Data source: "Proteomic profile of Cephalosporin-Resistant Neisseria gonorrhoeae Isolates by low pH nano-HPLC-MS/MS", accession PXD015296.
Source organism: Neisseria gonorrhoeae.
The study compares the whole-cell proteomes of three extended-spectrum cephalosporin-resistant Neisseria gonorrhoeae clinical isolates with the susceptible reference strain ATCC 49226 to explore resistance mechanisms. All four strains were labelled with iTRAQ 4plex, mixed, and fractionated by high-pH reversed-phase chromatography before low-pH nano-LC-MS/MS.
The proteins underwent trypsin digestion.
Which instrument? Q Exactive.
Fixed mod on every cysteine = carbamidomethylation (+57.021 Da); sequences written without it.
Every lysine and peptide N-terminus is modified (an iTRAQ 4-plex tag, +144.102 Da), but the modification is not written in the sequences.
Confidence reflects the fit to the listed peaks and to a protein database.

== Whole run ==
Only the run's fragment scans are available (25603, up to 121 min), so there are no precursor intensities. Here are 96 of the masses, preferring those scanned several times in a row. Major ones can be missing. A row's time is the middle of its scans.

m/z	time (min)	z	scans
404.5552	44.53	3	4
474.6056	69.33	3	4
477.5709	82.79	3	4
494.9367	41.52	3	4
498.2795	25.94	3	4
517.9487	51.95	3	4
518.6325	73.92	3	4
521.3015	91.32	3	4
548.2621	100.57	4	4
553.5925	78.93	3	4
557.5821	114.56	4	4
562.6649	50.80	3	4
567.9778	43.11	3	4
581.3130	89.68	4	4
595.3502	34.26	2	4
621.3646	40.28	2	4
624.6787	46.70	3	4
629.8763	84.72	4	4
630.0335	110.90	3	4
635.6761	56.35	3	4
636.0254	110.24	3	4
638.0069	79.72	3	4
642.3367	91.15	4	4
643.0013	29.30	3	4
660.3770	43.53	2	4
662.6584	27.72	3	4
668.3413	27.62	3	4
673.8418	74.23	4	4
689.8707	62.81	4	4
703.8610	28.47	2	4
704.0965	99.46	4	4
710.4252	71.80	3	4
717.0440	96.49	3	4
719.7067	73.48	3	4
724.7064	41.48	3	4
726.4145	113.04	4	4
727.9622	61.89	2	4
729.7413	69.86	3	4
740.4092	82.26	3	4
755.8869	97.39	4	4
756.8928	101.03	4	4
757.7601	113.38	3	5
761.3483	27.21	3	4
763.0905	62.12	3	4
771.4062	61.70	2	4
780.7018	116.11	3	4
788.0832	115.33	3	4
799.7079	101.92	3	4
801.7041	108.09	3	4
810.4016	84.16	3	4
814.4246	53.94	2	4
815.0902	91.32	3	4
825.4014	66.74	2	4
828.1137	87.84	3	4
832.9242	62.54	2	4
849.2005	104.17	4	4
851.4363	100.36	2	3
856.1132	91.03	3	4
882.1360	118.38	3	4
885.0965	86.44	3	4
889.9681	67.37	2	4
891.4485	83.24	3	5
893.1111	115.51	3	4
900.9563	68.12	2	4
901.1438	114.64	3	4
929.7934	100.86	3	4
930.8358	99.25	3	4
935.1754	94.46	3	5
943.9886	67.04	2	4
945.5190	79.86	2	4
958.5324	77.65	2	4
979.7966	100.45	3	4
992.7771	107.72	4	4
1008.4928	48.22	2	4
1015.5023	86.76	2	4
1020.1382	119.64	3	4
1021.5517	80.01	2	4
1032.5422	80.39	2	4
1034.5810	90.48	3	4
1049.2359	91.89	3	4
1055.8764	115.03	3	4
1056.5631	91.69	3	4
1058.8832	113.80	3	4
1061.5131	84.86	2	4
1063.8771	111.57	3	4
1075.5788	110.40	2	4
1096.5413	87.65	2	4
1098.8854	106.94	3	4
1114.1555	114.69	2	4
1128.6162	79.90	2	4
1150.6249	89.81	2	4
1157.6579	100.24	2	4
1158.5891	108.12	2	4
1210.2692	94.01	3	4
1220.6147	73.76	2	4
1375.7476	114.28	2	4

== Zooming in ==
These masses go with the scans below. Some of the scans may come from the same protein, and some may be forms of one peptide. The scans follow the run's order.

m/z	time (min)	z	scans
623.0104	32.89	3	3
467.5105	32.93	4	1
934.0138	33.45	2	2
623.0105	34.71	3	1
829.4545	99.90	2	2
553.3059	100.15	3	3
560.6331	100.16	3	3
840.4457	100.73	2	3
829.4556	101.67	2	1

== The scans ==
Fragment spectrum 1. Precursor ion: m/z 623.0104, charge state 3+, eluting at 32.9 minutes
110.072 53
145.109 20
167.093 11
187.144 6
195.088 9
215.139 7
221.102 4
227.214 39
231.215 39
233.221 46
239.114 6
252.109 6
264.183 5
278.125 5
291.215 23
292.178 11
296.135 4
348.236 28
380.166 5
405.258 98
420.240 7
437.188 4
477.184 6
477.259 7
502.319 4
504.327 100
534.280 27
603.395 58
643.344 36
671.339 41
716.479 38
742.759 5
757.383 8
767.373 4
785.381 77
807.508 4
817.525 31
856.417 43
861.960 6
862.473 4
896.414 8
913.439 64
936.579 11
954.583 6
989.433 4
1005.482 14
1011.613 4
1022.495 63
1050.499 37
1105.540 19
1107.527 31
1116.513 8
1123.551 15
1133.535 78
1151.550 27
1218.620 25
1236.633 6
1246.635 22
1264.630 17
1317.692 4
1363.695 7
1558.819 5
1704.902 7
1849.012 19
Fragment ions:
mz,ion
291.215,y1 +K
348.236,y2 +G
405.258,y3 +G
504.327,y4 +V
603.395,y5 +V
716.479,y6 +L
817.525,y7 +T
954.583,y8 +H
1011.613,y9 +G
292.178,b1 +F
420.240,b2 +Q
477.259,b3 +G
534.280,b4 +G
671.339,b5 +H
785.381,b6 +N
856.417,b7 +A
913.439,b8 +G
1050.499,b9 +H
1151.550,b10 +T
1264.630,b11 +L
1363.695,b12 +V
936.579,y8-H2O
767.373,b6-H2O
896.414,b8-NH3
1133.535,b10-H2O
264.183,a1
643.344,a5
757.383,a6
1123.551,a10
1236.633,a11
167.093,internal-GH-CO
187.144,internal-TL-CO
195.088,internal-GH
215.139,internal-TL
221.102,internal-HT-H2O
239.114,internal-HT
252.109,internal-HN
278.125,internal-GHT-H2O
296.135,internal-GHT
380.166,internal-QGGH
110.072,H immonium
145.109,whole tag
Assignment: FQGGHNAGHTLVVGGK
Assignment confidence: very strong, 99%
Source protein: Adenylosuccinate synthetase (purA, Q5F9J5)

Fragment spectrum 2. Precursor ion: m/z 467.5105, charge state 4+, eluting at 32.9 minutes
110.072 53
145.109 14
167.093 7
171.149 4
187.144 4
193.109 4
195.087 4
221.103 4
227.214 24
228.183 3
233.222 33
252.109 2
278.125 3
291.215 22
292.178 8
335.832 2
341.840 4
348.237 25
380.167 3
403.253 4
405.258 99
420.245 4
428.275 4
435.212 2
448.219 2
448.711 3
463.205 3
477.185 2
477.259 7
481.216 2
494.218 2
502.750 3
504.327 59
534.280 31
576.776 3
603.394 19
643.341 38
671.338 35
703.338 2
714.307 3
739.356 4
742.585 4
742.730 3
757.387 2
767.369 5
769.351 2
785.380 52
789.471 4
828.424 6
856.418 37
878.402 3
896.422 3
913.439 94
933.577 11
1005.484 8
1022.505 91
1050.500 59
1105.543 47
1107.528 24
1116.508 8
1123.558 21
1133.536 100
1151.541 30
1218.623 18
Same neutral mass as scan 1, at another charge and at about the same time. Recurring here: scan 1's b8, b9, b10, y1, y2, y3, y4 and y5.
Fragment ions:
mz,ion
291.215,y1 +K
348.237,y2 +G
405.258,y3 +G
504.327,y4 +V
603.394,y5 +V
292.178,b1 +F
477.259,b3 +QG
534.280,b4 +G
671.338,b5 +H
785.380,b6 +N
856.418,b7 +A
913.439,b8 +G
1050.500,b9 +H
1151.541,b10 +T
767.369,b6-H2O
896.422,b8-NH3
448.219,b8-H2O 2+
448.711,b8-NH3 2+
1133.536,b10-H2O
643.341,a5
757.387,a6
828.424,a7
1022.505,a9
1123.558,a10
167.093,internal-GH-CO
195.087,internal-GH
252.109,internal-HN
380.167,internal-QGGH
110.072,H immonium
145.109,whole tag
Assignment: FQGGHNAGHTLVVGGK
Assignment confidence: very strong, 99%
Source protein: Adenylosuccinate synthetase (purA, Q5F9J5)

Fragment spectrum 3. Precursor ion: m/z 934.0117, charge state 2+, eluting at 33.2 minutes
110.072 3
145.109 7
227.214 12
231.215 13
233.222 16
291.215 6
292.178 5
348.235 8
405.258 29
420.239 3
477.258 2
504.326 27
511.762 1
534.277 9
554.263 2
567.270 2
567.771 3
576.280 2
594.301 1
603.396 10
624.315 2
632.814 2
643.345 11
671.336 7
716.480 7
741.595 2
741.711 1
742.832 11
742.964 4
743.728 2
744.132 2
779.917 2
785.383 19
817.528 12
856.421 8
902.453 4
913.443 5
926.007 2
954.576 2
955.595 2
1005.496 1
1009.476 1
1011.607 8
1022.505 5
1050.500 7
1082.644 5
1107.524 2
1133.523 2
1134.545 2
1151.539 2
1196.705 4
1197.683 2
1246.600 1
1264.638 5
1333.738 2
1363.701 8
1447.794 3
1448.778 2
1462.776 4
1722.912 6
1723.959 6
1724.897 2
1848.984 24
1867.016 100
Same neutral mass as scan 1, in a different charge state and at about the same time. The peaks in common include that scan's y2, y3, y4, y5, y6, y7, y8 and y9.
Fragment ions:
mz,ion
291.215,y1 +K
348.235,y2 +G
405.258,y3 +G
504.326,y4 +V
603.396,y5 +V
716.480,y6 +L
817.528,y7 +T
954.576,y8 +H
1011.607,y9 +G
1082.644,y10 +A
1333.738,y12 +HN
1447.794,y14 +GG
292.178,b1 +F
420.239,b2 +Q
477.258,b3 +G
534.277,b4 +G
671.336,b5 +H
785.383,b6 +N
856.421,b7 +A
913.443,b8 +G
1050.500,b9 +H
1151.539,b10 +T
576.280,b10 2+
1264.638,b11 +L
632.814,b11 2+
1363.701,b12 +V
1462.776,b13 +V
1133.523,b10-H2O
567.270,b10-H2O 2+
567.771,b10-NH3 2+
624.315,b11-NH3 2+
643.345,a5
1022.505,a9
1867.016,parent
110.072,H immonium
145.109,whole tag
Assignment: FQGGHNAGHTLVVGGK
Assignment confidence: very strong, 99%
Source protein: Adenylosuccinate synthetase (purA, Q5F9J5)

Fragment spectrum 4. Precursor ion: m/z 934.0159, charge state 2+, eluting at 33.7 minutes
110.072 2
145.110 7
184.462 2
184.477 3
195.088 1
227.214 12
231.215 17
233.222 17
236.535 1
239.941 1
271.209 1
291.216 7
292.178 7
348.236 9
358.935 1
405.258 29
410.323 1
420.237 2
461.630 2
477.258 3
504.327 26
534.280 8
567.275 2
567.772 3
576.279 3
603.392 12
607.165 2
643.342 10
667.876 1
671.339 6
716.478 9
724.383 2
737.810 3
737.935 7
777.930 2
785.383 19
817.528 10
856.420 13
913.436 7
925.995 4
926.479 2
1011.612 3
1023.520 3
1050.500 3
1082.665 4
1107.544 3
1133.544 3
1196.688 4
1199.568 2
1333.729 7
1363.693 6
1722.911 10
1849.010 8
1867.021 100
Same neutral mass as scan 2, at another charge. Recurring here: that scan's b7, b8, b9, y1, y2, y3, y4 and y5.
Fragment ions:
mz,ion
291.216,y1 +K
348.236,y2 +G
405.258,y3 +G
504.327,y4 +V
603.392,y5 +V
716.478,y6 +L
817.528,y7 +T
1011.612,y9 +GH
1196.688,y11 +NA
292.178,b1 +F
420.237,b2 +Q
477.258,b3 +G
534.280,b4 +G
671.339,b5 +H
785.383,b6 +N
856.420,b7 +A
913.436,b8 +G
1050.500,b9 +H
576.279,b10 2+ +T
1363.693,b12 +LV
1133.544,b10-H2O
567.275,b10-H2O 2+
643.342,a5
1867.021,parent
195.088,internal-GH
110.072,H immonium
145.110,whole tag
Assignment: FQGGHNAGHTLVVGGK
Assignment confidence: very strong, 99%
Source protein: Adenylosuccinate synthetase (purA, Q5F9J5)

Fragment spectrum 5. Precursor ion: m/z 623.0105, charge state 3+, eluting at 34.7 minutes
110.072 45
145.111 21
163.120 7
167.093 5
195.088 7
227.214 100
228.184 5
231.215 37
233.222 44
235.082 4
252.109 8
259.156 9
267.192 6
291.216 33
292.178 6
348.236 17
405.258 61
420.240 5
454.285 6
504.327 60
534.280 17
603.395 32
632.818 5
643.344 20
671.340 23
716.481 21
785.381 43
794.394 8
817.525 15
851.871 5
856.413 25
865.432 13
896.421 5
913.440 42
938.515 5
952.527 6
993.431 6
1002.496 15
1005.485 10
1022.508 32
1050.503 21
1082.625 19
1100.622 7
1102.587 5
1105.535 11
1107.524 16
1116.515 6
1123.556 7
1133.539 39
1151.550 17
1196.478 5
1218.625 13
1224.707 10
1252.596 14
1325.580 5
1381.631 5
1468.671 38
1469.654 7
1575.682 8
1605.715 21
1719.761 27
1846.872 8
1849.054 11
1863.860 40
Same precursor as scan 1, but 2 min later. Recurring here: that scan's b10, y1, y2, y3, y4, y5, y6 and y7.
Fragment ions:
mz,ion
291.216,y1 +K
348.236,y2 +G
405.258,y3 +G
504.327,y4 +V
603.395,y5 +V
716.481,y6 +L
817.525,y7 +T
292.178,b1 +F
420.240,b2 +Q
534.280,b4 +GG
671.340,b5 +H
785.381,b6 +N
856.413,b7 +A
913.440,b8 +G
1050.503,b9 +H
1151.550,b10 +T
632.818,b11 2+ +L
896.421,b8-NH3
1133.539,b10-H2O
643.344,a5
1022.508,a9
1123.556,a10
167.093,internal-GH-CO
195.088,internal-GH
252.109,internal-HN
110.072,H immonium
145.111,whole tag
Assignment: FQGGHNAGHTLVVGGK
Assignment confidence: very strong, 99%
Source protein: Adenylosuccinate synthetase (purA, Q5F9J5)

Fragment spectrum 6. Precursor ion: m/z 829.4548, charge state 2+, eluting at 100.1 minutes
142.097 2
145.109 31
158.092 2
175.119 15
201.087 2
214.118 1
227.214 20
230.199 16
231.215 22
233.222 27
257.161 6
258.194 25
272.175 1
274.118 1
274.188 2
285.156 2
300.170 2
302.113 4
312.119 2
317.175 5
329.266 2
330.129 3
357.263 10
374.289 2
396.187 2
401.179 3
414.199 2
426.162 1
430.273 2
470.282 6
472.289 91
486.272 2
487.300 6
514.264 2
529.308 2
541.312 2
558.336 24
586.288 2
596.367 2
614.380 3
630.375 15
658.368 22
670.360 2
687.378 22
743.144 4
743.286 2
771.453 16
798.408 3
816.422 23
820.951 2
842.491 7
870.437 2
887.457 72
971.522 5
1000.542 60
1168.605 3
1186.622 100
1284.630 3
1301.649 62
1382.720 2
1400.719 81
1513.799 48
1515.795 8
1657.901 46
Fragment ions:
mz,ion
175.119,y1 +R
274.188,y2 +V
430.273,y4 +GV
487.300,y5 +G
558.336,y6 +A
687.378,y7 +E
816.422,y8 +E
887.457,y9 +A
1000.542,y10 +L
1186.622,y11 +W
1301.649,y12 +D
1400.719,y13 +V
258.194,b1 +I
357.263,b2 +V
472.289,b3 +D
658.368,b4 +W
771.453,b5 +L
842.491,b6 +A
158.092,y1-NH3
257.161,y2-NH3
541.312,y6-NH3
798.408,y8-H2O
870.437,y9-NH3
1168.605,y11-H2O
1284.630,y12-NH3
1382.720,y13-H2O
230.199,a1
329.266,a2
630.375,a4
1657.901,parent
201.087,internal-AE
214.118,internal-GGV
272.175,internal-WL-CO
274.118,internal-DW-CO
285.156,internal-AGGV
300.170,internal-WL
302.113,internal-DW
312.119,internal-AEE-H2O
330.129,internal-AEE
514.264,internal-VDWL
145.109,whole tag
Assignment: IVDWLAEEAGGVVR
Assignment confidence: very strong, 99%
Source protein: Adenylosuccinate synthetase (purA, Q5F9J5)

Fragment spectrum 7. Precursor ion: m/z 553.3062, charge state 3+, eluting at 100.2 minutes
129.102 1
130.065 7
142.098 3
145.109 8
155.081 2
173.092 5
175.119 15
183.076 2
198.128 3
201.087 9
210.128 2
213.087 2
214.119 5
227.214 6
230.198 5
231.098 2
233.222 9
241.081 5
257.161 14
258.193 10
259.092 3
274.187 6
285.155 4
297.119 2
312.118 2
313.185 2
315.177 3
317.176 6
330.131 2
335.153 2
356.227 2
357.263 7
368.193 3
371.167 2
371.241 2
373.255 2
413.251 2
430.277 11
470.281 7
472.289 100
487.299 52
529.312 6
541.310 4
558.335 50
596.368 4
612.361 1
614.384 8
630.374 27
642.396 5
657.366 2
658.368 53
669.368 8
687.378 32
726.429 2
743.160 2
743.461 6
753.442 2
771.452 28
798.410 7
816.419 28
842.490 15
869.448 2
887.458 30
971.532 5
The same neutral mass as scan 6, at another charge and at about the same time. Shared peaks include scan 6's y1, y2, y4, y5, y6, y7, y8 and y9.
Fragment ions:
mz,ion
175.119,y1 +R
274.187,y2 +V
373.255,y3 +V
430.277,y4 +G
487.299,y5 +G
558.335,y6 +A
687.378,y7 +E
816.419,y8 +E
887.458,y9 +A
258.193,b1 +I
357.263,b2 +V
472.289,b3 +D
658.368,b4 +W
771.452,b5 +L
842.490,b6 +A
971.532,b7 +E
257.161,y2-NH3
356.227,y3-NH3
413.251,y4-NH3
541.310,y6-NH3
669.368,y7-H2O
798.410,y8-H2O
869.448,y9-H2O
753.442,b5-H2O
230.198,a1
630.374,a4
743.461,a5
173.092,internal-AE-CO
183.076,internal-AE-H2O
201.087,internal-AE
214.119,internal-GGV
231.098,internal-EE-CO
241.081,internal-EE-H2O
259.092,internal-EE
285.155,internal-AGGV
312.118,internal-AEE-H2O
313.185,internal-GGVV
330.131,internal-AEE
145.109,whole tag
Assignment: IVDWLAEEAGGVVR
Assignment confidence: very strong, 99%
Source protein: Adenylosuccinate synthetase (purA, Q5F9J5)

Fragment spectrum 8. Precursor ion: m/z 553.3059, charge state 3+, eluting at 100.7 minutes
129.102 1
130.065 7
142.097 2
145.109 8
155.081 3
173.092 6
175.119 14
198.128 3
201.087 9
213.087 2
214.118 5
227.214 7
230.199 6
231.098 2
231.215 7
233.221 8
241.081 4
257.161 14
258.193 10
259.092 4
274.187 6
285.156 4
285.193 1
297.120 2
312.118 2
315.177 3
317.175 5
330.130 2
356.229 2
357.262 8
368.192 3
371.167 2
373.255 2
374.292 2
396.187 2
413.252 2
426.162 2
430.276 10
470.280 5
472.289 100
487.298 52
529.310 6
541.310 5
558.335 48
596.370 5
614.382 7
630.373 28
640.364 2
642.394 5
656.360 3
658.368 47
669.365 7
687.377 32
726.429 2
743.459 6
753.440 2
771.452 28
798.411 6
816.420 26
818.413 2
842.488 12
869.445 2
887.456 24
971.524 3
Same neutral mass as scan 6, in a different charge state. The peaks in common include scan 6's y1, y2, y4, y5, y6, y7, y8 and y9.
Fragment ions:
mz,ion
175.119,y1 +R
274.187,y2 +V
373.255,y3 +V
430.276,y4 +G
487.298,y5 +G
558.335,y6 +A
687.377,y7 +E
816.420,y8 +E
887.456,y9 +A
258.193,b1 +I
357.262,b2 +V
472.289,b3 +D
658.368,b4 +W
771.452,b5 +L
842.488,b6 +A
971.524,b7 +E
257.161,y2-NH3
356.229,y3-NH3
413.252,y4-NH3
541.310,y6-NH3
669.365,y7-H2O
798.411,y8-H2O
869.445,y9-H2O
753.440,b5-H2O
230.199,a1
630.373,a4
743.459,a5
173.092,internal-AE-CO
201.087,internal-AE
214.118,internal-GGV
231.098,internal-EE-CO
241.081,internal-EE-H2O
259.092,internal-EE
285.156,internal-AGGV
312.118,internal-AEE-H2O
330.130,internal-AEE
145.109,whole tag
Assignment: IVDWLAEEAGGVVR
Assignment confidence: very strong, 99%
Source protein: Adenylosuccinate synthetase (purA, Q5F9J5)

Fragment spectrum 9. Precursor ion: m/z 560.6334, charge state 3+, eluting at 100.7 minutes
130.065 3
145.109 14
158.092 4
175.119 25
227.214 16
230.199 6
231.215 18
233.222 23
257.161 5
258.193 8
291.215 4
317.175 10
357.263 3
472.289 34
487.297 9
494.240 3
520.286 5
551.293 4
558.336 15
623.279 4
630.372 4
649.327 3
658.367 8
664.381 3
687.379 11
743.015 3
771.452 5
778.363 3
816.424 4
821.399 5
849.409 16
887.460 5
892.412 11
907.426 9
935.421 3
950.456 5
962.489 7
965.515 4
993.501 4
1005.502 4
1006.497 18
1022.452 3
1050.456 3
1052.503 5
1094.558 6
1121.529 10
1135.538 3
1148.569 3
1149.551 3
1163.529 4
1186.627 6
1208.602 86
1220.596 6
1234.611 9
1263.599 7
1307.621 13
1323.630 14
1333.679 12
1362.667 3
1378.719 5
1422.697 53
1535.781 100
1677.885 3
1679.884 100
Against scan 7, this peptide measures about 21.98 Da heavier. Recurring here: scan 7's b2, b3, b4, b5, y1, y5, y6 and y7.
Fragment ions:
mz,ion
175.119,y1 +R
487.297,y5
558.336,y6 +A
687.379,y7 +E
1208.602,y11
1323.630,y12 +D
1422.697,y13 +V
258.193,b1 +I
357.263,b2 +V
472.289,b3 +D
658.367,b4 +W
771.452,b5 +L
158.092,y1-NH3
257.161,y2-NH3
892.412,y9-NH3
1005.502,y10-NH3
230.199,a1
630.372,a4
1679.884,parent
145.109,whole tag
Assignment: IVDWLAEEAGGVVR and a sodium ion in place of a proton (+21.982 Da), position not fixed by the fragments
Assignment confidence: strong, 90%
Source protein: Adenylosuccinate synthetase (purA, Q5F9J5)

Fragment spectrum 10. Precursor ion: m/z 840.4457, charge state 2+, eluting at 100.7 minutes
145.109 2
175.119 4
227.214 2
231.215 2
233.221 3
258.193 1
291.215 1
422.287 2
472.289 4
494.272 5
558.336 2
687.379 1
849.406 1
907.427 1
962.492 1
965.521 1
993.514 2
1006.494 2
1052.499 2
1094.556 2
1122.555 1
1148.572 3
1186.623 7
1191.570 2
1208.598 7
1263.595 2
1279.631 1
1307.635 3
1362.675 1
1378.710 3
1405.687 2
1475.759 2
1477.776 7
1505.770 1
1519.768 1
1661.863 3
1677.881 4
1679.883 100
Fragment ions:
mz,ion
175.119,y1 +R
558.336,y6
687.379,y7 +E
1208.598,y11
258.193,b1 +I
472.289,b3 +VD
993.514,b7
1122.555,b8 +E
1307.635,b11 +AGG
1505.770,b13 +VV
1191.570,y11-NH3
965.521,a7
1094.556,a8
1477.776,a13
1679.883,parent
145.109,whole tag
Assignment: IVDWLAEEAGGVVR with a sodium ion in place of a proton (+21.982 Da); the site is not settled
Assignment confidence: weak, 40%
Lower-ranked matches: another sequence or form (weak, 60%)
Source protein: Adenylosuccinate synthetase (purA, Q5F9J5), if the peptide is right

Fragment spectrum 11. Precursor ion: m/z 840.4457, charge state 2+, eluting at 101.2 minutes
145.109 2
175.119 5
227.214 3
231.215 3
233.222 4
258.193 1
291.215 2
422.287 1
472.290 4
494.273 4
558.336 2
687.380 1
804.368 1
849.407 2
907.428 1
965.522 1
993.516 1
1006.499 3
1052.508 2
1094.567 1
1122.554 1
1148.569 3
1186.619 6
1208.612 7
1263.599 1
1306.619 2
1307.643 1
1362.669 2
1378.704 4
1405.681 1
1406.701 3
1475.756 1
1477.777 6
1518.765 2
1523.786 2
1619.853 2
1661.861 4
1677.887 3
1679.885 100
Fragment ions:
mz,ion
175.119,y1 +R
558.336,y6
687.380,y7 +E
1186.619,y11
258.193,b1 +I
494.273,b3 +VD[+21.9819]
993.516,b7
1122.554,b8 +E
1307.643,b11 +AGG
1406.701,b12 +V
1306.619,y12-NH3
1405.681,y13-NH3
965.522,a7
1094.567,a8
1378.704,a12
1679.885,parent
145.109,whole tag
Assignment: IVDWLAEEAGGVVR with a sodium ion in place of a proton (+21.982 Da) (unlocalised)
Assignment confidence: weak, 40%
Lower-ranked matches: another sequence or form (weak, 60%)
Source protein: Adenylosuccinate synthetase (purA, Q5F9J5), if the peptide is right

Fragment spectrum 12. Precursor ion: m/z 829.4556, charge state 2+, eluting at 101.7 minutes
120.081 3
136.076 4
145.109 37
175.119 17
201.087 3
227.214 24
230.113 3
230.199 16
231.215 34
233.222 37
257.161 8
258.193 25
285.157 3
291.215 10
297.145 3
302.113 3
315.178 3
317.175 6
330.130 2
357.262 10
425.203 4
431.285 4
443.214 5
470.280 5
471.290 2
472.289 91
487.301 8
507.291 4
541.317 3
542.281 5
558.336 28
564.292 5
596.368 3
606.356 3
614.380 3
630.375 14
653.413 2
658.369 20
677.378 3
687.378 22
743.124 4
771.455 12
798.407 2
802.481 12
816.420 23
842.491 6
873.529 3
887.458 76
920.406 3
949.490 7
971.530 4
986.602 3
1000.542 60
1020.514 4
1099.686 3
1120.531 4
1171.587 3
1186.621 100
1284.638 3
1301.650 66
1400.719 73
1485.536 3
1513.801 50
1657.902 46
The same neutral mass as scan 7, at another charge, but 2 min later. Recurring here: that scan's b6, b7, y1, y5, y6, y7, y8 and y9.
Fragment ions:
mz,ion
175.119,y1 +R
487.301,y5
558.336,y6 +A
687.378,y7 +E
816.420,y8 +E
887.458,y9 +A
1000.542,y10 +L
1186.621,y11 +W
1301.650,y12 +D
1400.719,y13 +V
258.193,b1 +I
357.262,b2 +V
472.289,b3 +D
658.369,b4 +W
771.455,b5 +L
842.491,b6 +A
971.530,b7 +E
257.161,y2-NH3
798.407,y8-H2O
230.199,a1
630.375,a4
1657.902,parent
201.087,internal-AE
285.157,internal-AGGV
302.113,internal-DW
330.130,internal-AEE
443.214,internal-LAEE
145.109,whole tag
Assignment: IVDWLAEEAGGVVR
Assignment confidence: very strong, 99%
Source protein: Adenylosuccinate synthetase (purA, Q5F9J5)

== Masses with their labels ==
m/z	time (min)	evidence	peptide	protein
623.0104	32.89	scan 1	FQGGHNAGHTLVVGGK	purA
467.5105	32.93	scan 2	FQGGHNAGHTLVVGGK	purA
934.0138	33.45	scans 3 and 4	FQGGHNAGHTLVVGGK	purA
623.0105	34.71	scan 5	FQGGHNAGHTLVVGGK	purA
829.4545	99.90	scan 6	IVDWLAEEAGGVVR	purA
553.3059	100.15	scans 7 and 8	IVDWLAEEAGGVVR	purA
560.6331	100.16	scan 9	IVDWLAEEAGGVVR and a sodium ion in place of a proton (+21.982 Da), position not fixed by the fragments	purA
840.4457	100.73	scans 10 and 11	IVDWLAEEAGGVVR and a sodium ion in place of a proton (+21.982 Da), position not fixed by the fragments (only a guess)	purA, if the peptide is right
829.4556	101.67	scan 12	IVDWLAEEAGGVVR	purA

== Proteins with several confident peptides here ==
- Scans 1, 2, 3, 4, 5, 6, 7, 8, 9 and 12: 2 peptides of Adenylosuccinate synthetase (purA, Q5F9J5). These scans cover residues 20-49 of its 432 residues. Scans 10 and 11 may belong here too.